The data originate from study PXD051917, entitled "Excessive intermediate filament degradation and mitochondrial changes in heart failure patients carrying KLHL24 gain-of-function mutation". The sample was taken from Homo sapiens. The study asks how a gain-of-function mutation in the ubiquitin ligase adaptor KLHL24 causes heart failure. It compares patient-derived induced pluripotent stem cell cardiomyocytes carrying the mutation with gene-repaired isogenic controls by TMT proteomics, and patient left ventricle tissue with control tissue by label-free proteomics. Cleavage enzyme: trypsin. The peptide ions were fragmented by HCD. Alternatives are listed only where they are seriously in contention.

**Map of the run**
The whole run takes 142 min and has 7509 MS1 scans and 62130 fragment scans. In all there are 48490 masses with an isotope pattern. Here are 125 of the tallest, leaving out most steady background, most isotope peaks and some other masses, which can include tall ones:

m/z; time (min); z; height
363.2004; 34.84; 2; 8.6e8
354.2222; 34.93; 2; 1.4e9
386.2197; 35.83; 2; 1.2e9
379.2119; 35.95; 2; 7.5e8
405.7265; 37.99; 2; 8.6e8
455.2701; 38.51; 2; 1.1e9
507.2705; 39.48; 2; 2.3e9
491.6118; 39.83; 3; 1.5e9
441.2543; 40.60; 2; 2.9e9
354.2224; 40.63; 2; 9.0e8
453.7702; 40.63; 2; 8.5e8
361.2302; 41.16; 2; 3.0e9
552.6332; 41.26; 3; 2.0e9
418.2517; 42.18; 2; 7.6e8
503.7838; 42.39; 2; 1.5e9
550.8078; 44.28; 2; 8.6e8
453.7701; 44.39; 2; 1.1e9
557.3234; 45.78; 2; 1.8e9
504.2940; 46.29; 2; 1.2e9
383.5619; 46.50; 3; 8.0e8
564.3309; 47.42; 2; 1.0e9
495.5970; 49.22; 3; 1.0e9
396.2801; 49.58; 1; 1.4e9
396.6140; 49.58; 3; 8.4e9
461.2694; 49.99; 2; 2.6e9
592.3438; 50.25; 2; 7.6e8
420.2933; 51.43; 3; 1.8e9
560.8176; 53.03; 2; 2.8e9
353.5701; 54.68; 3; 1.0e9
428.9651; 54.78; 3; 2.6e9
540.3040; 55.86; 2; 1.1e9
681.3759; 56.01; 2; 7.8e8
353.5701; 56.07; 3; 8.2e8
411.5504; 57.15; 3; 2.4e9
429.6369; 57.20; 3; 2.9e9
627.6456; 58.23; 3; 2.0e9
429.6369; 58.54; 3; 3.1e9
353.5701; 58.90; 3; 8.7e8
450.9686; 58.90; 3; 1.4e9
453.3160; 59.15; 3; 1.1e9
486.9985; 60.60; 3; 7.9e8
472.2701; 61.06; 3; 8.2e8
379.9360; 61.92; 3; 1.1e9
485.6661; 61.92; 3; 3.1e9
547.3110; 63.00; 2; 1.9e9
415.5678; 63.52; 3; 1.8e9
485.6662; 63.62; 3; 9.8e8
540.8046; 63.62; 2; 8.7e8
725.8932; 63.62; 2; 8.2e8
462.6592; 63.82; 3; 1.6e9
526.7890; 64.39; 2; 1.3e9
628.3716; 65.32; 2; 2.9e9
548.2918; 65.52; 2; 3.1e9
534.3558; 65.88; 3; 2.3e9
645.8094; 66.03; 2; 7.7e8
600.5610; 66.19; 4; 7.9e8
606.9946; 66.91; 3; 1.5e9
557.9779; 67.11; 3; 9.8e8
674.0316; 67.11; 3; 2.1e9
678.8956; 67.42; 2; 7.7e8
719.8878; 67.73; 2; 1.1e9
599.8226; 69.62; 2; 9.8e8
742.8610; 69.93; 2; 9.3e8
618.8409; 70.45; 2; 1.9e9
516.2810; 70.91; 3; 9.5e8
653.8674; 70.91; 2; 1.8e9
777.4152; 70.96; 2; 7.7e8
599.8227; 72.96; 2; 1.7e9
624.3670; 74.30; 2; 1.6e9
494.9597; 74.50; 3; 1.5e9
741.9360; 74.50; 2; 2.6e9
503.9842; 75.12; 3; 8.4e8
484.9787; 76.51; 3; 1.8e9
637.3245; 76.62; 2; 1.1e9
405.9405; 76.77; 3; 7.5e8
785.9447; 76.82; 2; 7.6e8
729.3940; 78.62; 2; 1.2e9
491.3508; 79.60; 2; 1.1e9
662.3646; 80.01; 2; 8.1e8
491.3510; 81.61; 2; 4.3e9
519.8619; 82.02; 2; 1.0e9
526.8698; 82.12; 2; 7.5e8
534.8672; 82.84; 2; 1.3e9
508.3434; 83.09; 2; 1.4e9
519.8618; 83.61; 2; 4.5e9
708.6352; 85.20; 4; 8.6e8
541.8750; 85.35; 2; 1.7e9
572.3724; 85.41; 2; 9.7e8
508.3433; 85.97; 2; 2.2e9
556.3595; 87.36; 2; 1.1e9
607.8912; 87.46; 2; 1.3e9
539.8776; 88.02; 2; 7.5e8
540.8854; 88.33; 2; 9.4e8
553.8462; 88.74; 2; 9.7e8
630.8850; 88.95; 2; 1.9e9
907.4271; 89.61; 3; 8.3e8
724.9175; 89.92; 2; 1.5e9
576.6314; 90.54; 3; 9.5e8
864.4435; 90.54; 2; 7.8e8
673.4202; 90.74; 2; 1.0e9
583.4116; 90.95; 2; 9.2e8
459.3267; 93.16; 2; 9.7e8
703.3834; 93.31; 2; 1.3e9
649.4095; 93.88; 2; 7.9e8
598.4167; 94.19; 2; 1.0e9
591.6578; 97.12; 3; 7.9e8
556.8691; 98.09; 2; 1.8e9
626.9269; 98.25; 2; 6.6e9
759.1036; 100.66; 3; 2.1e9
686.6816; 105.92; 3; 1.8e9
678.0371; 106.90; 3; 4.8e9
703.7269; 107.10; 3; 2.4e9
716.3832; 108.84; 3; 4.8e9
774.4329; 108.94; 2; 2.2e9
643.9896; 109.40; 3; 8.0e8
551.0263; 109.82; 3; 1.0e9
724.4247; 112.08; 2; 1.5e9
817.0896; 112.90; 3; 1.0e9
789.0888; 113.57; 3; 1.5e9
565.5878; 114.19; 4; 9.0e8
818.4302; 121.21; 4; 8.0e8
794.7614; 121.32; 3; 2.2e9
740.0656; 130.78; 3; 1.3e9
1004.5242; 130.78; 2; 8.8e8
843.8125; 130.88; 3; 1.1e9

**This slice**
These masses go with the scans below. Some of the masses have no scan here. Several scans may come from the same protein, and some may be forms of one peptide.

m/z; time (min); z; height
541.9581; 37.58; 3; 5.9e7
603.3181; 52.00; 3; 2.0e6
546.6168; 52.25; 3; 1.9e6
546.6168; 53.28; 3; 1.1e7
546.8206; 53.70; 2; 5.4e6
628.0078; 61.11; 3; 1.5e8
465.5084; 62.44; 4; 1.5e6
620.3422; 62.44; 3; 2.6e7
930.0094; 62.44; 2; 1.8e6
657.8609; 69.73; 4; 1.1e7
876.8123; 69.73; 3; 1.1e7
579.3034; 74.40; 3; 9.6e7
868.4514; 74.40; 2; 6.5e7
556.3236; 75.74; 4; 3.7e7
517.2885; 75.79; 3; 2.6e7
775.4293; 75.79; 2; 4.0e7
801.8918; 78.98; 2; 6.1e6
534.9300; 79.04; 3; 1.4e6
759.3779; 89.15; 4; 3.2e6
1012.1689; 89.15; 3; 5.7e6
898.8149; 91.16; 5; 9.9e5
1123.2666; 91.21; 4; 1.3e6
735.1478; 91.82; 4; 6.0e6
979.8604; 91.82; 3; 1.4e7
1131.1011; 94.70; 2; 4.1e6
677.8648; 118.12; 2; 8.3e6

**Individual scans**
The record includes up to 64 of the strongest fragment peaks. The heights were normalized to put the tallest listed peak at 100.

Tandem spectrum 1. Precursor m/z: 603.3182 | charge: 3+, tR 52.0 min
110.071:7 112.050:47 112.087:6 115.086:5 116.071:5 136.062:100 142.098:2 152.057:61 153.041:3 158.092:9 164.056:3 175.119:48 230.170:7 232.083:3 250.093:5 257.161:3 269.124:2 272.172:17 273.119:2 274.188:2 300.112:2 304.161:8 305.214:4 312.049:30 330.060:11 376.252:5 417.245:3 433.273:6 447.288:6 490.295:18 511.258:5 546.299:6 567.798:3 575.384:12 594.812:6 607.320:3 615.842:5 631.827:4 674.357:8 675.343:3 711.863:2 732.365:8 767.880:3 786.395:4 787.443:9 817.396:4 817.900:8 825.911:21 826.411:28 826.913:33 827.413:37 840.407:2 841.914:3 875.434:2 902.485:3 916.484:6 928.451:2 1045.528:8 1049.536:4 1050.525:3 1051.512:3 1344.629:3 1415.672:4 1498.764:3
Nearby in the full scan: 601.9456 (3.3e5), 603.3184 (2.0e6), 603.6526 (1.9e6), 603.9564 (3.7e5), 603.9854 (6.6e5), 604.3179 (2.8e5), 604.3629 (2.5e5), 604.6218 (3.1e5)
Assignment: (tmtpro)-AAC(cam)REEIQSNAVR
ID confidence: almost certain, 99%
Alternative assignments: -
From: Xin actin-binding repeat-containing protein 1 (XIRP1, Q702N8)
Fragment ions:
ion	m/z
Imm-R-NH3	112.087
y1-NH3	158.092
y1	175.119
y2-NH3	257.161
int. SNA	273.119
y2	274.188
whole tag	305.214
b1	376.252
b2	447.288
b6^2	511.258
y5	546.299
b7^2	567.798
b3	607.320
b8^2	631.827
y6	674.357
b9^2	675.343
b10^2	732.365
b11^2	767.880
y7	787.443
b5-NH3	875.434
y8	916.484
y9	1045.528
y11-NH3	1344.629
y12-NH3	1415.672

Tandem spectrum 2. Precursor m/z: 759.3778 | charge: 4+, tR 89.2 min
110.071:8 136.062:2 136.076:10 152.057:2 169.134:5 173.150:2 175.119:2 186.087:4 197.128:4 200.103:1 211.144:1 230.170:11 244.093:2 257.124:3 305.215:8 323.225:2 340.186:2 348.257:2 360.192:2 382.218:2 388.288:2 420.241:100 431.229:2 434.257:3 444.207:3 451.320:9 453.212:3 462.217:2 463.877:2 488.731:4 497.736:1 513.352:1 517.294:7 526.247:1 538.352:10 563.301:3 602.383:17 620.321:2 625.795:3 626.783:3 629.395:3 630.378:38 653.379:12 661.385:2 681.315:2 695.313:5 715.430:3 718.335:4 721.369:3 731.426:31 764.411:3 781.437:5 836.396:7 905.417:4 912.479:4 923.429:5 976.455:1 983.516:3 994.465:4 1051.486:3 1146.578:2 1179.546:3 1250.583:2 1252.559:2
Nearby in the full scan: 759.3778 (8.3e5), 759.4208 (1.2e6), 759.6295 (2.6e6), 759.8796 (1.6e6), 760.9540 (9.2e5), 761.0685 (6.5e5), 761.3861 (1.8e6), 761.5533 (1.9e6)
Assignment: (tmtpro)-EEGTDSAGQAQGIGSPVYAMQDSK(tmtpro)
ID confidence: almost certain, 99%
Alternative assignments: -
From: Xin actin-binding repeat-containing protein 1 (XIRP1, Q702N8)
Fragment ions:
ion	m/z
Imm-Y	136.076
int. AGQ	257.124
whole tag	305.215
int. PVY	360.192
y4-H2O^2	382.218
int. PVYA	431.229
b1	434.257
y1	451.320
y2	538.352
b2	563.301
b3	620.321
y3	653.379
b4	721.369
y4-NH3	764.411
y4	781.437
b5	836.396
b6-H2O	905.417
y5	912.479
b6	923.429
b7-H2O	976.455
y6	983.516
b7	994.465
b8	1051.486
y7	1146.578
b9	1179.546
b10	1250.583

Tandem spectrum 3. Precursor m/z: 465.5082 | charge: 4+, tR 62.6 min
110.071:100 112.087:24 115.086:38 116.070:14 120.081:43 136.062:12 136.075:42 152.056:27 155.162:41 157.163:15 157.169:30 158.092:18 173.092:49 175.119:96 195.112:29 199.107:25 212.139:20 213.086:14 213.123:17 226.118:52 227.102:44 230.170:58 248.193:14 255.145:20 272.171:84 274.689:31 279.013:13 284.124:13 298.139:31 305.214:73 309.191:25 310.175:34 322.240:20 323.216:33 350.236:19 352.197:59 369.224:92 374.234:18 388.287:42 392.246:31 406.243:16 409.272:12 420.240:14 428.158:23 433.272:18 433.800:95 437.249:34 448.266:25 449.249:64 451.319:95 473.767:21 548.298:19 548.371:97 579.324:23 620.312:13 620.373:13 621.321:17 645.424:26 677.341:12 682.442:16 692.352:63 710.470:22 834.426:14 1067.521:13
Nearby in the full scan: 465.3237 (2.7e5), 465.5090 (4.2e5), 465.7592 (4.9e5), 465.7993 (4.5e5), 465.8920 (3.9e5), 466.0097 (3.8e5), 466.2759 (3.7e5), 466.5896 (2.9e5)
Assignment: (tmtpro)-SQGDPQPEAPPK(tmtpro)
ID confidence: highly likely, 90%
Alternative assignments: -
From: Xin actin-binding repeat-containing protein 1 (XIRP1, Q702N8)
Fragment ions:
ion	m/z
y2^2	274.689
whole tag	305.214
y3^2	323.216
b1	392.246
y1	451.319
y2	548.371
y3	645.424
b4	692.352

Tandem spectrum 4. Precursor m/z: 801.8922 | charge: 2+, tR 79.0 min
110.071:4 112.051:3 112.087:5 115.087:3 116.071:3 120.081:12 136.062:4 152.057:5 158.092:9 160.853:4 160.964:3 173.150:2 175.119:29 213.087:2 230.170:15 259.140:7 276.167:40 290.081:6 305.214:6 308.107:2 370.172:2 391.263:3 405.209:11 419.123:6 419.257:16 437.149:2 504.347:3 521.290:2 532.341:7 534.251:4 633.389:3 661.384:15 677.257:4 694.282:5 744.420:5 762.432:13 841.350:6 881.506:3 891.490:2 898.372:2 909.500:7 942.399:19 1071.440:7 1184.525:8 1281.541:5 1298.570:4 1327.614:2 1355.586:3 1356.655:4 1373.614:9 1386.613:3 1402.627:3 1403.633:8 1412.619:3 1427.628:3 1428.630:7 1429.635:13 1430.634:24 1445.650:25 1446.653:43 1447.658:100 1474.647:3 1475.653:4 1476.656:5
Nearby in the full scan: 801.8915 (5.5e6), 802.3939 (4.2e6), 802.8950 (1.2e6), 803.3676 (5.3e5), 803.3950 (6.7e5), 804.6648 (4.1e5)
Assignment: (tmtpro)-NLETFC(cam)EETR
ID confidence: almost certain, 99%
Alternative assignments: -
From: Leucine--tRNA ligase, cytoplasmic (LARS1, Q9P2J5)
Fragment ions:
ion	m/z
Imm-R-NH3	112.087
Imm-F	120.081
y1-NH3	158.092
y1	175.119
y2-NH3	259.140
y2	276.167
int. C(cam)E	290.081
whole tag	305.214
int. FC(cam)	308.107
a1	391.263
y3	405.209
int. C(cam)EE	419.123
b1	419.257
int. FC(cam)E	437.149
a2	504.347
b2	532.341
y4	534.251
a3	633.389
b3	661.384
y5-NH3	677.257
y5	694.282
b4-H2O	744.420
b4	762.432
y6	841.350
a5	881.506
b5-H2O	891.490
b5	909.500
y7	942.399
y8	1071.440
y9	1184.525
b8	1327.614

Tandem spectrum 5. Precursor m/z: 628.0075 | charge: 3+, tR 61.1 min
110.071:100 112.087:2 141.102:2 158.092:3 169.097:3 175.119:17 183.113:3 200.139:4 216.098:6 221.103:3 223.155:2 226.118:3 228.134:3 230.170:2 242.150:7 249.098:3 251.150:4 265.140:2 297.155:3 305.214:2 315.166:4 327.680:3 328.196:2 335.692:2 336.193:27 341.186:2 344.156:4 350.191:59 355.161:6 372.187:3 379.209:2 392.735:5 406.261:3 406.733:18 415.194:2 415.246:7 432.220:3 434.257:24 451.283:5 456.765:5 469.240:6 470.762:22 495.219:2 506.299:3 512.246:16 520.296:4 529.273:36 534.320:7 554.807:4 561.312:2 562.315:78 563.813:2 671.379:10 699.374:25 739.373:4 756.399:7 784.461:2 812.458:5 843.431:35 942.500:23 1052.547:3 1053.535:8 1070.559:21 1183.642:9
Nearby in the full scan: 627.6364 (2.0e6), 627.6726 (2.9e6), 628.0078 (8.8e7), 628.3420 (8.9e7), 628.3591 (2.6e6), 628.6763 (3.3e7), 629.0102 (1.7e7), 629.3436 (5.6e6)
Assignment: (tmtpro)-EQHLQVSQVPAGER
ID confidence: almost certain, 99%
Alternative assignments: -
From: Xin actin-binding repeat-containing protein 1 (XIRP1, Q702N8)
Fragment ions:
ion	m/z
Imm-H	110.071
Imm-R-NH3	112.087
int. PA-CO	141.102
y1-NH3	158.092
int. PA	169.097
y1	175.119
int. QV-CO	200.139
int. SQ	216.098
int. HL-CO	223.155
int. PAG	226.118
int. QV	228.134
int. LQ	242.150
int. HL	251.150
y5^2	265.140
int. QVS-H2O	297.155
whole tag	305.214
int. QVS	315.166
b3-H2O^2	341.186
y3-NH3	344.156
b3^2	350.191
int. PAGE	355.161
int. QHL	379.209
a1	406.261
b4^2	406.733
y4-NH3	415.194
y4	432.220
b1	434.257
b5^2	470.762
y5-NH3	512.246
b6^2	520.296
y5	529.273
a2	534.320
b7-H2O^2	554.807
b2	562.315
b7^2	563.813
a3	671.379
b3	699.374
y7-NH3	739.373
y7	756.399
a4	784.461
b4	812.458
y8	843.431
y9	942.500
y10-H2O	1052.547
y10-NH3	1053.535
y10	1070.559
y11	1183.642

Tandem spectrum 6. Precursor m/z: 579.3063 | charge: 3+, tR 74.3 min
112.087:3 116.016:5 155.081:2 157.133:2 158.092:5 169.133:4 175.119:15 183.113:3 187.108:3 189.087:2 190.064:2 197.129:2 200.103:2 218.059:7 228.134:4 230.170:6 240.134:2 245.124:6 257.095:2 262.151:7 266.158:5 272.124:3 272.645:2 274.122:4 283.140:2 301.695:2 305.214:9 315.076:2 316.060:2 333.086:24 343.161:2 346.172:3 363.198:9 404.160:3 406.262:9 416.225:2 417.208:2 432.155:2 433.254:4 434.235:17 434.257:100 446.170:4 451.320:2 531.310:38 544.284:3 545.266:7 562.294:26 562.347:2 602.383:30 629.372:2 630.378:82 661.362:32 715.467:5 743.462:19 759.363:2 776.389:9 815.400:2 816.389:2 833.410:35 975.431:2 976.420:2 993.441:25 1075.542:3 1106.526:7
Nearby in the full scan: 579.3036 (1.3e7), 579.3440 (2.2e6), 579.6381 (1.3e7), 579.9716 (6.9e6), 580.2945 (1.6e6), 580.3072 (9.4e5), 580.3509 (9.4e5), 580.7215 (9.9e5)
Assignment: (tmtpro)-EPVLC(cam)GDVQATSR
ID confidence: almost certain, 99%
Alternative assignments: -
From: Xin actin-binding repeat-containing protein 1 (XIRP1, Q702N8)
Fragment ions:
ion	m/z
Imm-R-NH3	112.087
y1-NH3	158.092
int. PV-CO	169.133
y1	175.119
int. TS	189.087
int. C(cam)G-CO	190.064
int. PV	197.129
int. QA	200.103
int. C(cam)G	218.059
int. VQ	228.134
y2-NH3	245.124
y2	262.151
int. GDV	272.124
y5-H2O^2	272.645
int. LC(cam)	274.122
whole tag	305.214
int. C(cam)GD	333.086
int. DVQ	343.161
y3-NH3	346.172
y3	363.198
a1	406.262
y4-H2O	416.225
y8^2	417.208
int. C(cam)GDV	432.155
y4	434.235
b1	434.257
int. LC(cam)GD	446.170
b2	531.310
y5-H2O	544.284
y5-NH3	545.266
y5	562.294
a3	602.383
b3	630.378
y6	661.362
a4	715.467
b4	743.462
y7-NH3	759.363
y7	776.389
y8-H2O	815.400
y8-NH3	816.389
y8	833.410
y9-H2O	975.431
y9-NH3	976.420
y9	993.441
b7	1075.542
y10	1106.526

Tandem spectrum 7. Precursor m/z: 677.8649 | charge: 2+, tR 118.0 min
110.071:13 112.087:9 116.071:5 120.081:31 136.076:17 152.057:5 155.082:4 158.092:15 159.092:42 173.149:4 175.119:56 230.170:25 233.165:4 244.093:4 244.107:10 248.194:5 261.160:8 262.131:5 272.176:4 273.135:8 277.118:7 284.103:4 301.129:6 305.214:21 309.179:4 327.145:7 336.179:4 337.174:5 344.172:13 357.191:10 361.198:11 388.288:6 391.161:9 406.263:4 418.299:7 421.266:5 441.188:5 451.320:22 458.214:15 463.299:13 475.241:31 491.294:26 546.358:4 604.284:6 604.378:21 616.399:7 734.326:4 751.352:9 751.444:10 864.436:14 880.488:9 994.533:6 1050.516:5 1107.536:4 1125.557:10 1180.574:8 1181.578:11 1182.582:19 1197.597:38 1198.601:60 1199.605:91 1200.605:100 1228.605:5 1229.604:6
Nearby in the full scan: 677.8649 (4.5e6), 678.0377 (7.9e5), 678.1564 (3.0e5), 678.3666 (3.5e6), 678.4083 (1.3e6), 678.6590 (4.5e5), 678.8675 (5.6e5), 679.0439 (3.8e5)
Assignment: (tmtpro)-WIFENWR
ID confidence: almost certain, 99%
Alternative assignments: -
From: Xin actin-binding repeat-containing protein 1 (XIRP1, Q702N8)
Fragment ions:
ion	m/z
Imm-R-NH3	112.087
Imm-F	120.081
y1-NH3	158.092
Imm-W	159.092
y1	175.119
whole tag	305.214
y2-NH3	344.172
y2	361.198
int. FEN	391.161
y3-NH3	458.214
a1	463.299
y3	475.241
b1	491.294
y4	604.284
b2	604.378
y5-NH3	734.326
y5	751.352
b3	751.444
y6	864.436
b4	880.488
b5	994.533

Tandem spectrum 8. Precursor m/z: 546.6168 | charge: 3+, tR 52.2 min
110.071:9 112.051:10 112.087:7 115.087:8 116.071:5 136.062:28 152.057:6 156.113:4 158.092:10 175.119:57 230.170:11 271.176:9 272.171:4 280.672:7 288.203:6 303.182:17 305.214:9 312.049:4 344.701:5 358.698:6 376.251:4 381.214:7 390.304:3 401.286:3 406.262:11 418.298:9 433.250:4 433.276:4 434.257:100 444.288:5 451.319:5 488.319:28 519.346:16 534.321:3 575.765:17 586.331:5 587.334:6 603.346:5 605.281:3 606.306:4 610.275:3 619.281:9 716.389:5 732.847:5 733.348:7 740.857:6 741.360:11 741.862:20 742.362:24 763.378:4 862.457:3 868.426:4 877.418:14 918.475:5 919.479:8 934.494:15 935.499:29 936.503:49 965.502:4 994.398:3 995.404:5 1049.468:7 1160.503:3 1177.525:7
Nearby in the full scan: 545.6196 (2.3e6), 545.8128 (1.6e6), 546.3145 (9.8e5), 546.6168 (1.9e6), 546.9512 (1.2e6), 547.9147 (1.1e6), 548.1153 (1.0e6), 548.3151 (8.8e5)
Assignment: (tmtpro)-RQGDNC(cam)DSIIR
ID confidence: almost certain, 99%
Alternative assignments: -
From: Leucine--tRNA ligase, cytoplasmic (LARS1, Q9P2J5)
Fragment ions:
ion	m/z
Imm-R-NH3	112.087
y1-NH3	158.092
y1	175.119
y2-NH3	271.176
y2	288.203
whole tag	305.214
b4^2	381.214
y3	401.286
y4	488.319
b7^2	575.765
y5	603.346
b8-H2O^2	610.275
b8^2	619.281
y6	763.378
y7	877.418
y9	1049.468
y10-NH3	1160.503
y10	1177.525

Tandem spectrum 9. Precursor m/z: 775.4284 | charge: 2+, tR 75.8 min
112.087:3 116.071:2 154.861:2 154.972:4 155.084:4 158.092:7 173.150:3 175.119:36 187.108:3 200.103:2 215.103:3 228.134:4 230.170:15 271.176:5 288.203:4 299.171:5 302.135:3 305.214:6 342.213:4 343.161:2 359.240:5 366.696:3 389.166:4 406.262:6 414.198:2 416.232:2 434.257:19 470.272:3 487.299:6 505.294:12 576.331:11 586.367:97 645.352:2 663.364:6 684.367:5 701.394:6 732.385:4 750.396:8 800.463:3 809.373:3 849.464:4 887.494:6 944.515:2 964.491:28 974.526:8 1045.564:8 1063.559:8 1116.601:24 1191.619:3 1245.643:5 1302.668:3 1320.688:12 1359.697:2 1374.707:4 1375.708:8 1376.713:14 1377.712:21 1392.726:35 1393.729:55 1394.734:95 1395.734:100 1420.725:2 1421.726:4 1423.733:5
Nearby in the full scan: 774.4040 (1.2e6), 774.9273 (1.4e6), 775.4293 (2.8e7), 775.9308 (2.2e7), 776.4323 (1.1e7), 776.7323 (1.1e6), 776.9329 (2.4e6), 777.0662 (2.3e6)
Assignment: (tmtpro)-EAASSVDVQALR
ID confidence: almost certain, 99%
Alternative assignments: -
From: Xin actin-binding repeat-containing protein 1 (XIRP1, Q702N8)
Fragment ions:
ion	m/z
Imm-R-NH3	112.087
y1-NH3	158.092
y1	175.119
int. SV	187.108
int. QA	200.103
int. VD	215.103
int. VQ	228.134
y2-NH3	271.176
y2	288.203
int. VQA	299.171
int. SVD	302.135
whole tag	305.214
y3-NH3	342.213
int. DVQ	343.161
y3	359.240
int. SSVD	389.166
a1	406.262
int. DVQA	414.198
b1	434.257
y4-NH3	470.272
y4	487.299
b2	505.294
b3	576.331
y5	586.367
b4-H2O	645.352
b4	663.364
y6-NH3	684.367
y6	701.394
b5-H2O	732.385
b5	750.396
y7	800.463
b6	849.464
y8	887.494
b7	964.491
y9	974.526
y10	1045.564
b8	1063.559
y11	1116.601
b9	1191.619

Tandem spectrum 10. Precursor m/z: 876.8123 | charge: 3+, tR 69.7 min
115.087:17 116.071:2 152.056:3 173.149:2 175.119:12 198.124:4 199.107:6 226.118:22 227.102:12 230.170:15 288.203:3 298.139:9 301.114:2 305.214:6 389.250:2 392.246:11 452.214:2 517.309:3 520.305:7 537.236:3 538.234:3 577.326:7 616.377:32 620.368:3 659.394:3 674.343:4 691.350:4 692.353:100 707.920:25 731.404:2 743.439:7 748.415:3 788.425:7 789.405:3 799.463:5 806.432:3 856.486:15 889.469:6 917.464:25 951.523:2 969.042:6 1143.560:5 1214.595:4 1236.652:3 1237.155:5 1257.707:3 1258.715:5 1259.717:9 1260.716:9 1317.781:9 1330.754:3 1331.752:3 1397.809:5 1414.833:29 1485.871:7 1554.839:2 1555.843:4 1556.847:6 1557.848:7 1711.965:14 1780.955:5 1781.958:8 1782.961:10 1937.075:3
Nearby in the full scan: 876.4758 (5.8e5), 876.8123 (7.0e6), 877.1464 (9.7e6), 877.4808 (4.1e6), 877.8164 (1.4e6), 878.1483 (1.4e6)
Compared with scan 3, this peptide measures about 769.41 Da heavier. Shared peaks include scan 3's b1 and b4. Moved by the same mass, divided by the ion's charge: that scan's y2 to 1317.781 (y9 here), y2^2 to 659.394 (y9^2 here), y3 to 1414.833 (y10 here), y3^2 to 707.920 (y10^2 here).
Assignment: (tmtpro)-SQGDPQPEAPPK(tmtpro)GDVQTIR
ID confidence: almost certain, 99%
Alternative assignments: -
From: Xin actin-binding repeat-containing protein 1 (XIRP1, Q702N8)
Fragment ions:
ion	m/z
y1	175.119
int. PQ-CO	198.124
int. PE-CO	199.107
int. PQ	226.118
int. PE	227.102
y2	288.203
int. PEA	298.139
int. QGD	301.114
whole tag	305.214
y3	389.250
b1	392.246
int. PQPE	452.214
y4	517.309
b2	520.305
b3	577.326
y5	616.377
y9^2	659.394
b4-H2O	674.343
b4	692.353
y10^2	707.920
y6	731.404
y11^2	743.439
y7	788.425
b5	789.405
int. PPK(tmtpro)GD	799.463
y13^2	856.486
a6	889.469
b6	917.464
y15^2	969.042
b8	1143.560
b9	1214.595
y9	1317.781
y10-NH3	1397.809
y10	1414.833
y11	1485.871
y13	1711.965
y15	1937.075

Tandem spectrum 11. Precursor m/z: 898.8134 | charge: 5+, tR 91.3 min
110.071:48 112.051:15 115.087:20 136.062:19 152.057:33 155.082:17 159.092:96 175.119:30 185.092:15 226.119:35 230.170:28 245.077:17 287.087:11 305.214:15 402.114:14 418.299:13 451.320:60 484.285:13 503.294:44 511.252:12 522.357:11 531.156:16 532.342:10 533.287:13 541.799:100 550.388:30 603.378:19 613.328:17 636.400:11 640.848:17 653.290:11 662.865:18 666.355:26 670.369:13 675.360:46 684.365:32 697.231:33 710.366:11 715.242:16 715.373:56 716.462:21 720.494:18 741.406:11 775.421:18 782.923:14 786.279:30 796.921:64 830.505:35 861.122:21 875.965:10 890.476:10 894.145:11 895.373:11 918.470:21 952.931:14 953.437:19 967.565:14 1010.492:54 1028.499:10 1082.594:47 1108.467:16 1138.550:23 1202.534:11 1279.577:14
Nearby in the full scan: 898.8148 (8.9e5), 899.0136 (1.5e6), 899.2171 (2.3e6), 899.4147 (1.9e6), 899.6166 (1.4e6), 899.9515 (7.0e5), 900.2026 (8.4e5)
Assignment: (tmtpro)-LNALNHDPTSPQWGPGPSGEQPMEGSHQGAPES(ph)PDSLQR
ID confidence: highly likely, 90%
Alternative assignments: -
From: Xin actin-binding repeat-containing protein 1 (XIRP1, Q702N8)
Fragment ions:
ion	m/z
Imm-H	110.071
int. GP	155.082
Imm-W	159.092
y1	175.119
int. SP	185.092
int. PQ	226.119
whole tag	305.214
b1	418.299
b6^2	484.285
y4	503.294
int. PTSPQ	511.252
b2	532.342
b7-NH3^2	533.287
b7^2	541.799
b3	603.378
b9^2	640.848
b10-H2O^2	675.360
b10^2	684.365
y6	715.373
b4	716.462
b12^2	796.921
b5	830.505
b14^2	918.470
y18-H3PO4^2	952.931
y18-H3PO4^2 M+1	953.437
b6	967.565
y9-H3PO4	1010.492
b7	1082.594
y9	1108.467
y11-H3PO4	1138.550

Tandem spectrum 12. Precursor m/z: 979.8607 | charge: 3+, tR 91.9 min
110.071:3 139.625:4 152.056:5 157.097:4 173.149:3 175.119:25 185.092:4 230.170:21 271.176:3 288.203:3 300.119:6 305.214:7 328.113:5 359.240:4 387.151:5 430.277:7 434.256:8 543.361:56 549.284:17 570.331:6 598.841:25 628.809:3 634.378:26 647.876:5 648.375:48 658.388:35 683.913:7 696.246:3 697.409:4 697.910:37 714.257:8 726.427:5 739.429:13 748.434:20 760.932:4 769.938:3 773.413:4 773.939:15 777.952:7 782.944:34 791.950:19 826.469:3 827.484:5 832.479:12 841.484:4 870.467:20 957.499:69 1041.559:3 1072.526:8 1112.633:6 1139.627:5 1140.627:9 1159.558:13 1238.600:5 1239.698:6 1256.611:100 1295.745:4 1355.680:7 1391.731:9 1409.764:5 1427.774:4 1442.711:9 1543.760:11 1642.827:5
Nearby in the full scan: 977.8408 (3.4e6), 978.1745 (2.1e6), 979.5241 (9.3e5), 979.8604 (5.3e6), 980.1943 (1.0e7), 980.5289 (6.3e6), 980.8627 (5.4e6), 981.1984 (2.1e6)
Assignment: (tmtpro)-EDK(tmtpro)GTGVVTSVPSDSPDDIAALR
ID confidence: almost certain, 99%
Alternative assignments: -
From: Leucine--tRNA ligase, cytoplasmic (LARS1, Q9P2J5)
Fragment ions:
ion	m/z
int. GV	157.097
y1	175.119
int. PS	185.092
y2-NH3	271.176
y2	288.203
int. PSD	300.119
whole tag	305.214
int. PDD	328.113
y3	359.240
int. PSDS	387.151
y4	430.277
b1	434.256
y5	543.361
b2	549.284
b5^2	570.331
b6^2	598.841
y12^2	628.809
b7^2	648.375
y6	658.388
b8^2	697.910
b9-H2O^2	739.429
b9^2	748.434
y7	773.413
b10-H2O^2	782.944
b10^2	791.950
b11-H2O^2	832.479
b11^2	841.484
y8	870.467
y9	957.499
y10	1072.526
y11	1159.558
y12-H2O	1238.600
y12	1256.611
b7	1295.745
y13	1355.680
y14	1442.711
y15	1543.760
y16	1642.827

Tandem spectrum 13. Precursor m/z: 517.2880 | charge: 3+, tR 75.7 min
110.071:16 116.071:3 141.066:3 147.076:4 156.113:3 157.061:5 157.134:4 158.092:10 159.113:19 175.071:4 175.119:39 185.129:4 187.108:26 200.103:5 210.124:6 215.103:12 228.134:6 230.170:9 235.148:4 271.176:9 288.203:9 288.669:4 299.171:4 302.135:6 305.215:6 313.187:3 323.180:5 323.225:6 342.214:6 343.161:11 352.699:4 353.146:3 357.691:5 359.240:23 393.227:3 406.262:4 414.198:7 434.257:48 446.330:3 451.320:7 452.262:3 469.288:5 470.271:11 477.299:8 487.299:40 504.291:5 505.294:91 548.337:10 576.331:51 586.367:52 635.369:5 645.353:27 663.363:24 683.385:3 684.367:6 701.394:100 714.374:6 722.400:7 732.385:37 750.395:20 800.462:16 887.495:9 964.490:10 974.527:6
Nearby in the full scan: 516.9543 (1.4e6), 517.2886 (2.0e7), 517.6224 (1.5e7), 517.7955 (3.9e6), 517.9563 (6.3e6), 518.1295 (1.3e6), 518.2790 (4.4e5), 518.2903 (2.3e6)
The same neutral mass as scan 9, in a different charge state and at about the same time. Recurring here: that scan's y2, y3, y4, y5, y6, y7, y8 and y9.
Assignment: (tmtpro)-EAASSVDVQALR
ID confidence: almost certain, 99%
Alternative assignments: -
From: Xin actin-binding repeat-containing protein 1 (XIRP1, Q702N8)
Fragment ions:
ion	m/z
int. SS-CO	147.076
int. SS-H2O	157.061
int. AL-CO	157.134
y1-NH3	158.092
int. SV-CO	159.113
int. SS	175.071
y1	175.119
int. AL	185.129
int. SV	187.108
int. QA	200.103
int. VD	215.103
int. VQ	228.134
y2-NH3	271.176
y2	288.203
int. VQA	299.171
int. SVD	302.135
whole tag	305.215
int. QAL	313.187
y3-NH3	342.214
int. DVQ	343.161
y3	359.240
a1	406.262
int. DVQA	414.198
b1	434.257
y4-H2O	469.288
y4-NH3	470.271
a2	477.299
y4	487.299
b2	505.294
a3	548.337
b3	576.331
y5	586.367
a4	635.369
b4-H2O	645.353
b4	663.363
y6-H2O	683.385
y6-NH3	684.367
y6	701.394
a5	722.400
b5-H2O	732.385
b5	750.395
y7	800.462
y8	887.495
b7	964.490
y9	974.527

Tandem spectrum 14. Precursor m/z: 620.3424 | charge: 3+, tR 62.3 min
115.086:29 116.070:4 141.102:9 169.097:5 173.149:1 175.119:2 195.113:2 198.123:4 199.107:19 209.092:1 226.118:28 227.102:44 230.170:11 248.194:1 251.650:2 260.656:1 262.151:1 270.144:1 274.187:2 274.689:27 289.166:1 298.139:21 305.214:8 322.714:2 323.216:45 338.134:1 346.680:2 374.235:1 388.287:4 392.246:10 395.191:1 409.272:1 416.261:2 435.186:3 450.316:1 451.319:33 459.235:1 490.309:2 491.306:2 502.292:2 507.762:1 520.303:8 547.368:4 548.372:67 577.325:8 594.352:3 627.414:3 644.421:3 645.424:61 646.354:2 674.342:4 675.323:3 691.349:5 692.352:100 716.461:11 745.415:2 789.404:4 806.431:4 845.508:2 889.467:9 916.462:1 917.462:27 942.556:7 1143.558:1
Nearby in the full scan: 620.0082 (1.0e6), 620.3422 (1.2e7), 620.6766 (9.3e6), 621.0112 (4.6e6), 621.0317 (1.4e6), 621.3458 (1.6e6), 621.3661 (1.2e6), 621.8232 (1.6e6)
The same neutral mass as scan 3, at another charge and at about the same time. Recurring here: scan 3's b1, b4, y1, y2, y2^2, y3 and y3^2.
Assignment: (tmtpro)-SQGDPQPEAPPK(tmtpro)
ID confidence: almost certain, 99%
Alternative assignments: -
From: Xin actin-binding repeat-containing protein 1 (XIRP1, Q702N8)
Fragment ions:
ion	m/z
int. AP-CO	141.102
int. AP	169.097
int. PP	195.113
int. PQ-CO	198.123
int. PE-CO	199.107
int. PE-H2O	209.092
int. PQ	226.118
int. PE	227.102
y2^2	274.689
int. PEA	298.139
whole tag	305.214
y3^2	323.216
b1	392.246
int. PEAP	395.191
y1	451.319
b2-H2O	502.292
b2	520.303
y2	548.372
b3	577.325
y3-H2O	627.414
y3	645.424
b4-H2O	674.342
b4-NH3	675.323
b4	692.352
y4	716.461
b5	789.404
y5	845.508
a6	889.467
b6	917.462
y6	942.556
b8	1143.558

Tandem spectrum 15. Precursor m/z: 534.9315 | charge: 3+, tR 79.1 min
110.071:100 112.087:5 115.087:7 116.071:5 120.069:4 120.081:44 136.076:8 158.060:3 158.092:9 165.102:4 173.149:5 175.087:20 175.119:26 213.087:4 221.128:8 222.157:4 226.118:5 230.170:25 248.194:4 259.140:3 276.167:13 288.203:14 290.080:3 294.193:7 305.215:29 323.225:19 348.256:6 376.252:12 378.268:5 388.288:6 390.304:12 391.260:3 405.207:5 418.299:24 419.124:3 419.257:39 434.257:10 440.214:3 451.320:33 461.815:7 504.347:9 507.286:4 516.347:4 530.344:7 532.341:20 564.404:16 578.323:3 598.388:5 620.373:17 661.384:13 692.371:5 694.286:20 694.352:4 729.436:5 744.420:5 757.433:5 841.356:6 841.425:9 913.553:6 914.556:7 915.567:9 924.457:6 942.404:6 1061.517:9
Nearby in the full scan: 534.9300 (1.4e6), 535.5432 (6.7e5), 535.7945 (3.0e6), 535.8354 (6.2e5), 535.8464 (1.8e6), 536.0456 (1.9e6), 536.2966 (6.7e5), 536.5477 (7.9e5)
The same neutral mass as scan 4, in a different charge state and at about the same time. Shared peaks include that scan's b2, b3, y1, y2, y3, y5, y6 and y7.
Assignment: (tmtpro)-NLETFC(cam)EETR
ID confidence: almost certain, 99%
Alternative assignments: -
From: Leucine--tRNA ligase, cytoplasmic (LARS1, Q9P2J5)
Fragment ions:
ion	m/z
Imm-R-NH3	112.087
Imm-F	120.081
y1-NH3	158.092
y1	175.119
y2-NH3	259.140
y2	276.167
whole tag	305.215
a1	391.260
y3	405.207
int. C(cam)EE	419.124
b1	419.257
a2	504.347
b2	532.341
b3	661.384
y5	694.286
b4-H2O	744.420
y6	841.356
y7	942.404

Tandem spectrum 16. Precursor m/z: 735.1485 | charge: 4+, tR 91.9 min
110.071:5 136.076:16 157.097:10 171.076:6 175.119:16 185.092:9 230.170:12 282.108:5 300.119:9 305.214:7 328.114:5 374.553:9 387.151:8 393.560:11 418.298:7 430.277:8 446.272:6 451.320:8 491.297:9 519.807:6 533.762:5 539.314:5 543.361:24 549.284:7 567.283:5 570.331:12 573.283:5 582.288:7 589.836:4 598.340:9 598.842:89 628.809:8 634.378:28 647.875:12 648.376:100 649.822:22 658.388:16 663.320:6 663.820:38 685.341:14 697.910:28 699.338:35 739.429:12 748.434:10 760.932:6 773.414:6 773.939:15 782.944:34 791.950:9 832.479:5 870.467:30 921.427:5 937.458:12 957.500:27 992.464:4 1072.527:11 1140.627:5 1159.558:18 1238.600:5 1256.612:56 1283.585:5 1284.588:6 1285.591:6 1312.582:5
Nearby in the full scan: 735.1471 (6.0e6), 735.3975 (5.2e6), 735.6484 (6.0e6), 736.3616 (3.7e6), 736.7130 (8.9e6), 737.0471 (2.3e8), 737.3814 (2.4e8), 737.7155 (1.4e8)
The same neutral mass as scan 12, in a different charge state and at about the same time. Shared peaks include scan 12's y6, y7, y8, y9, y10, y11, y12 and y12^2.
Assignment: (tmtpro)-EDK(tmtpro)GTGVVTSVPSDSPDDIAALR
ID confidence: almost certain, 99%
Alternative assignments: -
From: Leucine--tRNA ligase, cytoplasmic (LARS1, Q9P2J5)
Fragment ions:
ion	m/z
int. GV	157.097
y1	175.119
int. PS	185.092
int. PSD-H2O	282.108
int. PSD	300.119
whole tag	305.214
int. PDD	328.114
int. PSDS	387.151
y4	430.277
b3^2	491.297
b4^2	519.807
y5	543.361
b2	549.284
b5^2	570.331
b6-H2O^2	589.836
b6^2	598.842
y12^2	628.809
b7^2	648.376
y6	658.388
b8^2	697.910
b9-H2O^2	739.429
b9^2	748.434
y7	773.414
b10-H2O^2	782.944
b10^2	791.950
b11-H2O^2	832.479
y8	870.467
y9	957.500
y10	1072.527
y11	1159.558
y12-H2O	1238.600
y12	1256.612

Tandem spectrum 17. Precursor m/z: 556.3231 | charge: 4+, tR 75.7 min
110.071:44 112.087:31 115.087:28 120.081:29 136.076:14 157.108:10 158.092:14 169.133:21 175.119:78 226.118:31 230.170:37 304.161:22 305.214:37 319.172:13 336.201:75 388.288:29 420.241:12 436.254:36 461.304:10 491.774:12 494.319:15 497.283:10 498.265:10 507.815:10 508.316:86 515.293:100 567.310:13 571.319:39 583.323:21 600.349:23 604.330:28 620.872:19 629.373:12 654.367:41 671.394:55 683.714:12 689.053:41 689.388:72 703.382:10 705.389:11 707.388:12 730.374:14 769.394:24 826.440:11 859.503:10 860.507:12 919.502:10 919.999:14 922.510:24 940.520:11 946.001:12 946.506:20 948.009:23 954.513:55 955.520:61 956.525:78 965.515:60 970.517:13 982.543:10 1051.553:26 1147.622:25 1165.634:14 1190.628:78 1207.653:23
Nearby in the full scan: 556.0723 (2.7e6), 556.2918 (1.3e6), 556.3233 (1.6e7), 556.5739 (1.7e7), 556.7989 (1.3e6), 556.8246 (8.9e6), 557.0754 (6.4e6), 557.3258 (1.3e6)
Assignment: (tmtpro)-MFK(tmtpro)PQPVDRPVGSR
ID confidence: almost certain, 99%
Alternative assignments: -
From: Xin actin-binding repeat-containing protein 1 (XIRP1, Q702N8)
Fragment ions:
ion	m/z
Imm-R-NH3	112.087
Imm-F	120.081
y1-H2O	157.108
y1-NH3	158.092
y1	175.119
int. PQ	226.118
whole tag	305.214
y3	319.172
y6^2	336.201
b1	436.254
y9^2	491.774
y5-H2O	497.283
y5-NH3	498.265
b3^2	508.316
y5	515.293
b2	583.323
y11^2	604.330
b5^2	620.872
y6-NH3	654.367
y6	671.394
y7-NH3	769.394
y9-NH3	965.515
y9	982.543
y11-NH3	1190.628
y11	1207.653

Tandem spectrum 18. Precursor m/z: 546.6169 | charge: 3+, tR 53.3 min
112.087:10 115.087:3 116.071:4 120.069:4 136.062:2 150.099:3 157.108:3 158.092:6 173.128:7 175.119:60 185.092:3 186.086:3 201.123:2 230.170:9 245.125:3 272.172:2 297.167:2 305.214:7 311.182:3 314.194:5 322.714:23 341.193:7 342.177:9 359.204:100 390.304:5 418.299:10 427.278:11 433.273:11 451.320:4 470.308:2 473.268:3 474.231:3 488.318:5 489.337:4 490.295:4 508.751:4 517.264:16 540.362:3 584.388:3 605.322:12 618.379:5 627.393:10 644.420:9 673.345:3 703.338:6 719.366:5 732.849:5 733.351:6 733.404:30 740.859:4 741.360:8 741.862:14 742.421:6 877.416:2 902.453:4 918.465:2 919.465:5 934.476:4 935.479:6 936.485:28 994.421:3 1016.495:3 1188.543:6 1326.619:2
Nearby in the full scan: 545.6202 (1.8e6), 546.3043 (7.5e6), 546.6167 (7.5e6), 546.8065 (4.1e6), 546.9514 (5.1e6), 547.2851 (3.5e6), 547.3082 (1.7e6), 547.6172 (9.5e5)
Assignment: (tmtpro)-QGDNC(cam)DSIIRR
ID confidence: almost certain, 99%
Alternative assignments: -
From: Leucine--tRNA ligase, cytoplasmic (LARS1, Q9P2J5)
Fragment ions:
ion	m/z
Imm-R-NH3	112.087
y1-H2O	157.108
y1-NH3	158.092
y1	175.119
whole tag	305.214
y2-NH3	314.194
y5^2	322.714
y3-NH3	427.278
b1	433.273
int. SIIR	470.308
b2-NH3	473.268
b2	490.295
y8-NH3^2	508.751
y8^2	517.264
y4-NH3	540.362
b3	605.322
y5-NH3	627.393
y5	644.420
b4	719.366
y6-NH3	742.421
y7-NH3	902.453
b6	994.421
y8-NH3	1016.495
y10-NH3	1188.543

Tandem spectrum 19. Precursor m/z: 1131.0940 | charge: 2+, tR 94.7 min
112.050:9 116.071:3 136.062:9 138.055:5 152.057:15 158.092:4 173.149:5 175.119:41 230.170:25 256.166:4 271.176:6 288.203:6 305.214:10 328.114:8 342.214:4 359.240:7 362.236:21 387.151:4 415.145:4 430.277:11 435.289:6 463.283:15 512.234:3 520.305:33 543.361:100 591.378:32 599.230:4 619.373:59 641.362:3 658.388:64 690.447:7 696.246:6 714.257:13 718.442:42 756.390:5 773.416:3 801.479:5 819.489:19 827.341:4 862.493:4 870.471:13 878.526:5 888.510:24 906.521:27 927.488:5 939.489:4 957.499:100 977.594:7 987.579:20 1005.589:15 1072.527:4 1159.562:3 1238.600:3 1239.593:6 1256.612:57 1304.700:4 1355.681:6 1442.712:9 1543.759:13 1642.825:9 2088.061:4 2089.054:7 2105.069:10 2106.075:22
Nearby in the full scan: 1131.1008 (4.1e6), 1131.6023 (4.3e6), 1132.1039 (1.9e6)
Relative to scan 12, this peptide measures about 676.39 Da lighter. The peaks in common include that scan's y9, y10, y11, y12, y13, y14, y15 and y16. Shifted by that mass: that scan's b7 to 619.373 (b4 here).
Assignment: (tmtpro)-GTGVVTSVPSDSPDDIAALR
ID confidence: highly likely, 90%
Alternative assignments: -
From: Leucine--tRNA ligase, cytoplasmic (LARS1, Q9P2J5)
Fragment ions:
ion	m/z
y1-NH3	158.092
y1	175.119
int. GVV	256.166
y2-NH3	271.176
y2	288.203
whole tag	305.214
int. PDD	328.114
y3-NH3	342.214
y3	359.240
b1	362.236
int. PSDS	387.151
int. DSPD	415.145
y4	430.277
a2	435.289
b2	463.283
int. PDDIA	512.234
b3	520.305
y5	543.361
a4	591.378
int. PSDSPD	599.230
b4	619.373
y6-NH3	641.362
y6	658.388
a5	690.447
b5	718.442
y7-NH3	756.390
y7	773.416
b6-H2O	801.479
b6	819.489
y8	870.471
a7	878.526
b7-H2O	888.510
b7	906.521
y9-H2O	939.489
y9	957.499
a8	977.594
b8-H2O	987.579
b8	1005.589
y10	1072.527
y11	1159.562
y12-H2O	1238.600
y12-NH3	1239.593
y12	1256.612
b11	1304.700
y13	1355.681
y14	1442.712
y15	1543.759
y16	1642.825

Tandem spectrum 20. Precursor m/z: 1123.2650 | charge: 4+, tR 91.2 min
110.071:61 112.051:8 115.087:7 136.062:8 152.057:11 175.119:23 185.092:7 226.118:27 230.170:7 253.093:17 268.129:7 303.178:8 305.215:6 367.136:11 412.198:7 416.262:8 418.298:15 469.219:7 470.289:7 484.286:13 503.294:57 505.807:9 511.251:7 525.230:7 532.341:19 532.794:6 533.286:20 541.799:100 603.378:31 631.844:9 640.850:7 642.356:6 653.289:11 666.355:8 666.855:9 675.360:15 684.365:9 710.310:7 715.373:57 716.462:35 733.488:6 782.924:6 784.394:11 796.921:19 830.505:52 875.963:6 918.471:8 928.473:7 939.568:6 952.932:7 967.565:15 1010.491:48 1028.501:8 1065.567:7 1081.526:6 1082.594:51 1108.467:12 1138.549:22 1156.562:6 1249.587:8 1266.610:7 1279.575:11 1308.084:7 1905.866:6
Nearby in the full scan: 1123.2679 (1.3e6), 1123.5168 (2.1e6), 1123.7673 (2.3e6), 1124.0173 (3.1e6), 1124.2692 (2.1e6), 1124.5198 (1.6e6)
The same neutral mass as scan 11, at another charge and at about the same time. The peaks in common include scan 11's b9^2, b10^2, b12^2, b14^2, y1, y4, y6 and y9.
Assignment: (tmtpro)-LNALNHDPTSPQWGPGPSGEQPMEGSHQGAPES(ph)PDSLQR
ID confidence: almost certain, 98%
Alternative assignments: -
From: Xin actin-binding repeat-containing protein 1 (XIRP1, Q702N8)
Fragment ions:
ion	m/z
Imm-H	110.071
y1	175.119
int. SP	185.092
int. PQ	226.118
int. HD	253.093
y2	303.178
whole tag	305.215
int. NHD	367.136
int. PQW	412.198
y3	416.262
b1	418.298
int. PQWG	469.219
b6^2	484.286
y4	503.294
int. PTSPQ	511.251
int. PGPSGE	525.230
b2	532.341
b7-H2O^2	532.794
b7-NH3^2	533.286
b7^2	541.799
b3	603.378
b9-H2O^2	631.844
b9^2	640.850
b10-H2O^2	675.360
b10^2	684.365
y6	715.373
b4	716.462
y7-H3PO4	784.394
b12^2	796.921
b5	830.505
b14^2	918.471
a6	939.568
y18-H3PO4^2	952.932
b6	967.565
y9-H3PO4	1010.491
b7-NH3	1065.567
y10-H3PO4	1081.526
b7	1082.594
y9	1108.467
y11-H3PO4	1138.549
y12-H3PO4	1266.610

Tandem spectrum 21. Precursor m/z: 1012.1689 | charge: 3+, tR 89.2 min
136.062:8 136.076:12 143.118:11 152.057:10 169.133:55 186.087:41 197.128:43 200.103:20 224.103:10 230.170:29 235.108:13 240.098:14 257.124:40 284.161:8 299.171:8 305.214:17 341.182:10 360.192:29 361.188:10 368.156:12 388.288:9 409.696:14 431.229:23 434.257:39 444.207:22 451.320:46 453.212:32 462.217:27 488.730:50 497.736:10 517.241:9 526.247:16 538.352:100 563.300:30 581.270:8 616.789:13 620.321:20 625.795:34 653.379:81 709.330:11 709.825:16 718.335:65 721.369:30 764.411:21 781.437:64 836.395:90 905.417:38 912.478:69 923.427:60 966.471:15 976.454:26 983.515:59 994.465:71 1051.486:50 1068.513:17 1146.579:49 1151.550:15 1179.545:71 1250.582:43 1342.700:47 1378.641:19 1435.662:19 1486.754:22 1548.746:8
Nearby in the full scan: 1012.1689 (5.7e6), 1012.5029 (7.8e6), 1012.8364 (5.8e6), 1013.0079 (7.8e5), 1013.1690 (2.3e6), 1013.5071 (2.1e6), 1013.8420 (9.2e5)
The same neutral mass as scan 2, in a different charge state and at about the same time. Shared peaks include that scan's b10, y1, y2, y3, y4, y5, y6 and y7.
Assignment: (tmtpro)-EEGTDSAGQAQGIGSPVYAMQDSK(tmtpro)
ID confidence: almost certain, 99%
Alternative assignments: -
From: Xin actin-binding repeat-containing protein 1 (XIRP1, Q702N8)
Fragment ions:
ion	m/z
Imm-Y	136.076
int. PV-CO	169.133
int. GQ	186.087
int. PV	197.128
int. QA	200.103
int. YA	235.108
int. AGQ	257.124
int. SPV	284.161
int. QGI	299.171
whole tag	305.214
int. GSPV	341.182
int. PVY	360.192
int. PVYA	431.229
b1	434.257
y1	451.320
y2	538.352
b2	563.300
b3	620.321
y3	653.379
b4	721.369
y4-NH3	764.411
y4	781.437
b5	836.395
b6-H2O	905.417
y5	912.478
b6	923.427
a7	966.471
b7-H2O	976.454
y6	983.515
b7	994.465
b8	1051.486
y7	1146.579
a9	1151.550
b9	1179.545
b10	1250.582
y9	1342.700
b11	1378.641
b12	1435.662
y11	1486.754
b13	1548.746

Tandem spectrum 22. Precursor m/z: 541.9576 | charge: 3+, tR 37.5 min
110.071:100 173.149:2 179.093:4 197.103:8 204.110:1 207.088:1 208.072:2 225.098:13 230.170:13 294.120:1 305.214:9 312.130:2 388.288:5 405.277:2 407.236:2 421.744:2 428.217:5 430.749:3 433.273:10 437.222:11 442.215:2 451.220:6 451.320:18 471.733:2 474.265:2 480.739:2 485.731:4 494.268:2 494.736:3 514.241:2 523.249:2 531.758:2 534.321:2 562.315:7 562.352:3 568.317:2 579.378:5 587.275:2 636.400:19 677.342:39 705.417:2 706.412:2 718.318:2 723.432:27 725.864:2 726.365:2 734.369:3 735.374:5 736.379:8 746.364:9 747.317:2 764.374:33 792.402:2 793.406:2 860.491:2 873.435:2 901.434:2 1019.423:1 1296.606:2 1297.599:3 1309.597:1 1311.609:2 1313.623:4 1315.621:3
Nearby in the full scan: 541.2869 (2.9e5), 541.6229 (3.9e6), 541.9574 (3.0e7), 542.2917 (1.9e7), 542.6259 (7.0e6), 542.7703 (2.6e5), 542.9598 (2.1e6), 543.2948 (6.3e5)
Assignment: (tmtpro)-QEDSHSGQK(tmtpro)
ID confidence: almost certain, 99%
Alternative assignments: -
From: Xin actin-binding repeat-containing protein 1 (XIRP1, Q702N8)
Fragment ions:
ion	m/z
Imm-H	110.071
int. SH-CO	197.103
int. SH-H2O	207.088
int. SH	225.098
int. SHS-H2O	294.120
whole tag	305.214
int. SHS	312.130
a1	405.277
y5-H2O^2	421.744
y5^2	430.749
b1	433.273
b5-H2O^2	442.215
b5^2	451.220
y1	451.320
y6^2	474.265
b6-H2O^2	485.731
b6^2	494.736
b7-H2O^2	514.241
b7^2	523.249
a2	534.321
b2	562.315
y2-NH3	562.352
y2	579.378
b8^2	587.275
y3	636.400
b3	677.342
y4-H2O	705.417
y4-NH3	706.412
y4	723.432
a4	736.379
b4-H2O	746.364
b4	764.374
y5	860.491
a5	873.435
b5	901.434

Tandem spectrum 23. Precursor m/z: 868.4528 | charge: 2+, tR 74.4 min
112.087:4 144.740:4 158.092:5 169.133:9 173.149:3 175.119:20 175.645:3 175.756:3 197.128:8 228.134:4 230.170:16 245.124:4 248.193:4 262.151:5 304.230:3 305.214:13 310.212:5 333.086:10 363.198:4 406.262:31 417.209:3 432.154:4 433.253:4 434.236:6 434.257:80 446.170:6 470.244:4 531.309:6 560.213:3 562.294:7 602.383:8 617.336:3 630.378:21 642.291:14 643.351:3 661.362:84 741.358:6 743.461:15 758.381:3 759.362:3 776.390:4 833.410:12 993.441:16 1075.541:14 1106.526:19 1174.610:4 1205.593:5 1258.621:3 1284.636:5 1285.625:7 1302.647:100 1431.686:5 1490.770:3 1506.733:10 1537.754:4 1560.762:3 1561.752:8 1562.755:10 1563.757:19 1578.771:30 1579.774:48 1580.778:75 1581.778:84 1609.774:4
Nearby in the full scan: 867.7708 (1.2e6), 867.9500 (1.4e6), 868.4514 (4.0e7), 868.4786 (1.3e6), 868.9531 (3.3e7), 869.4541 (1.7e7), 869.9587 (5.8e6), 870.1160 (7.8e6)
Same neutral mass as scan 6, in a different charge state and at about the same time. Shared peaks include that scan's y4, y5, y6, y7, y8, y8^2, y9 and y10.
Assignment: (tmtpro)-EPVLC(cam)GDVQATSR
ID confidence: almost certain, 99%
Alternative assignments: -
From: Xin actin-binding repeat-containing protein 1 (XIRP1, Q702N8)
Fragment ions:
ion	m/z
Imm-R-NH3	112.087
y1-NH3	158.092
int. PV-CO	169.133
y1	175.119
int. PV	197.128
int. VQ	228.134
y2-NH3	245.124
y2	262.151
whole tag	305.214
int. PVL	310.212
int. C(cam)GD	333.086
y3	363.198
a1	406.262
y8^2	417.209
int. C(cam)GDV	432.154
y4	434.236
b1	434.257
int. LC(cam)GD	446.170
int. PVLC(cam)	470.244
b2	531.309
y5	562.294
a3	602.383
b3	630.378
int. PVLC(cam)GD	642.291
y6-H2O	643.351
y6	661.362
b4	743.461
y7-H2O	758.381
y7-NH3	759.362
y7	776.390
y8	833.410
y9	993.441
b7	1075.541
y10	1106.526
b8	1174.610
y11	1205.593

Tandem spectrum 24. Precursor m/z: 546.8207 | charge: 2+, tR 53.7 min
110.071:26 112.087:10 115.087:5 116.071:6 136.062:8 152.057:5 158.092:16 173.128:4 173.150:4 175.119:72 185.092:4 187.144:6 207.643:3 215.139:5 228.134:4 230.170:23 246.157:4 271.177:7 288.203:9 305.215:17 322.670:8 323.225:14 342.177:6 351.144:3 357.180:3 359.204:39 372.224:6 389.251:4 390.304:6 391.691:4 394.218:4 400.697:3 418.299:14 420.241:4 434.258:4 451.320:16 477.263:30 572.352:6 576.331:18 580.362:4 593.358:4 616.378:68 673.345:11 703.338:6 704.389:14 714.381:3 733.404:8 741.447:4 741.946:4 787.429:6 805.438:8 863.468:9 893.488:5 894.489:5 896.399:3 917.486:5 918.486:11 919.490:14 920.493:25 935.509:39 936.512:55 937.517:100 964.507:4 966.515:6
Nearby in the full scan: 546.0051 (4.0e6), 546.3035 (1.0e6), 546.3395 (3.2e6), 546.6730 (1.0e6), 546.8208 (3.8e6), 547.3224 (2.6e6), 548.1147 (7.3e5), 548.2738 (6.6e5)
Relative to scan 10, this peptide measures about 1535.79 Da lighter. Recurring here: scan 10's y1, y2, y3 and y5.
Assignment: (tmtpro)-GDVQTIR
ID confidence: almost certain, 99%
Alternative assignments: -
From: Xin actin-binding repeat-containing protein 1 (XIRP1, Q702N8)
Fragment ions:
ion	m/z
Imm-R-NH3	112.087
y1-NH3	158.092
y1	175.119
y2-NH3	271.177
y2	288.203
whole tag	305.215
y3-NH3	372.224
y3	389.251
b2	477.263
b3	576.331
y5	616.378
b4	704.389
y6-NH3	714.381
b5-H2O	787.429
b5	805.438

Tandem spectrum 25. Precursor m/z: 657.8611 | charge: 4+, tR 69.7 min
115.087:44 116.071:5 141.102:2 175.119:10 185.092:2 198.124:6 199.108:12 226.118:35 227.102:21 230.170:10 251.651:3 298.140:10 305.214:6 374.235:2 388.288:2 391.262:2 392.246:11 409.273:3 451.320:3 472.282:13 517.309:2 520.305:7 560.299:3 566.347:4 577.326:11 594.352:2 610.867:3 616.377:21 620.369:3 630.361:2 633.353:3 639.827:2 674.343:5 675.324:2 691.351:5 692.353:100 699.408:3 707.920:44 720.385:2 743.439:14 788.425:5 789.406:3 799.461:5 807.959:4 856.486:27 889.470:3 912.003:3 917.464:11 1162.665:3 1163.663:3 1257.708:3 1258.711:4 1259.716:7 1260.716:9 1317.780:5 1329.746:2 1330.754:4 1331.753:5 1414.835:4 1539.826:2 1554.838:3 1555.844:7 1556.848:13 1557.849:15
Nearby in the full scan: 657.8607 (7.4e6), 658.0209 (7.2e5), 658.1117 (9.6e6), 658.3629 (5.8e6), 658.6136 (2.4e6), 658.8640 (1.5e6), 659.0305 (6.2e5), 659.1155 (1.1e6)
Same neutral mass as scan 10, at another charge and at about the same time. Recurring here: that scan's y4, y5, y7, y9, y10, y10^2, y11^2 and y13^2.
Assignment: (tmtpro)-SQGDPQPEAPPK(tmtpro)GDVQTIR
ID confidence: almost certain, 99%
Alternative assignments: -
From: Xin actin-binding repeat-containing protein 1 (XIRP1, Q702N8)
Fragment ions:
ion	m/z
y1	175.119
int. PQ-CO	198.124
int. PE-CO	199.108
int. PQ	226.118
int. PE	227.102
int. PEA	298.140
whole tag	305.214
b1	392.246
y10^3	472.282
y4	517.309
b2	520.305
b3-NH3	560.299
b3	577.326
y8^2	610.867
y5	616.377
b4-H2O	674.343
b4-NH3	675.324
b4	692.353
y10-NH3^2	699.408
y10^2	707.920
y11^2	743.439
y7	788.425
b5	789.406
int. PPK(tmtpro)GD	799.461
y12^2	807.959
y13^2	856.486
a6	889.470
b12-H2O^2	912.003
b6	917.464
y9	1317.780
y10	1414.835

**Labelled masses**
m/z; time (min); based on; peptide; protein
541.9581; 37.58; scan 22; (tmtpro)-QEDSHSGQK(tmtpro); XIRP1
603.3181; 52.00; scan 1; (tmtpro)-AAC(cam)REEIQSNAVR; XIRP1
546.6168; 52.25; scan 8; (tmtpro)-RQGDNC(cam)DSIIR; LARS1
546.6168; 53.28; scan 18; (tmtpro)-QGDNC(cam)DSIIRR; LARS1
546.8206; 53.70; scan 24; (tmtpro)-GDVQTIR; XIRP1
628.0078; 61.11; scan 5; (tmtpro)-EQHLQVSQVPAGER; XIRP1
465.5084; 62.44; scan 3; (tmtpro)-SQGDPQPEAPPK(tmtpro); XIRP1
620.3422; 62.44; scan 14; (tmtpro)-SQGDPQPEAPPK(tmtpro); XIRP1
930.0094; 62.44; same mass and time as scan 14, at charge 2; (tmtpro)-SQGDPQPEAPPK(tmtpro); XIRP1
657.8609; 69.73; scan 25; (tmtpro)-SQGDPQPEAPPK(tmtpro)GDVQTIR; XIRP1
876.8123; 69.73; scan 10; (tmtpro)-SQGDPQPEAPPK(tmtpro)GDVQTIR; XIRP1
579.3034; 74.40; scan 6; (tmtpro)-EPVLC(cam)GDVQATSR; XIRP1
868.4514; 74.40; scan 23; (tmtpro)-EPVLC(cam)GDVQATSR; XIRP1
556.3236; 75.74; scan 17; (tmtpro)-MFK(tmtpro)PQPVDRPVGSR; XIRP1
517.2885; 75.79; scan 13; (tmtpro)-EAASSVDVQALR; XIRP1
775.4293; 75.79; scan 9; (tmtpro)-EAASSVDVQALR; XIRP1
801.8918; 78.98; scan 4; (tmtpro)-NLETFC(cam)EETR; LARS1
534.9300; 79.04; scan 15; (tmtpro)-NLETFC(cam)EETR; LARS1
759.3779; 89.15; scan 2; (tmtpro)-EEGTDSAGQAQGIGSPVYAMQDSK(tmtpro); XIRP1
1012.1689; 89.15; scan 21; (tmtpro)-EEGTDSAGQAQGIGSPVYAMQDSK(tmtpro); XIRP1
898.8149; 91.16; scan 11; (tmtpro)-LNALNHDPTSPQWGPGPSGEQPMEGSHQGAPES(ph)PDSLQR; XIRP1
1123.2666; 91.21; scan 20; (tmtpro)-LNALNHDPTSPQWGPGPSGEQPMEGSHQGAPES(ph)PDSLQR; XIRP1
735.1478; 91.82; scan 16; (tmtpro)-EDK(tmtpro)GTGVVTSVPSDSPDDIAALR; LARS1
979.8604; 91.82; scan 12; (tmtpro)-EDK(tmtpro)GTGVVTSVPSDSPDDIAALR; LARS1
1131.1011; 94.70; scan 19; (tmtpro)-GTGVVTSVPSDSPDDIAALR; LARS1
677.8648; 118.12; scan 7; (tmtpro)-WIFENWR; XIRP1

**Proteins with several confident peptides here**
- Scans 1, 2, 3, 5, 6, 7, 9, 10, 11, 13, 14, 17, 20, 21, 22, 23, 24 and 25: 12 peptides of Xin actin-binding repeat-containing protein 1 (XIRP1, Q702N8). These scans cover residues 96-102, 116-128, 255-267, 467-490, 577-595, 629-656, 1020-1028, 1428-1466 and 1484-1495 of its 1843 residues.
- Scans 4, 8, 12, 15, 16, 18 and 19: 5 peptides of Leucine--tRNA ligase, cytoplasmic (LARS1, Q9P2J5). These scans cover residues 382-404, 549-558 and 1088-1099 of its 1176 residues.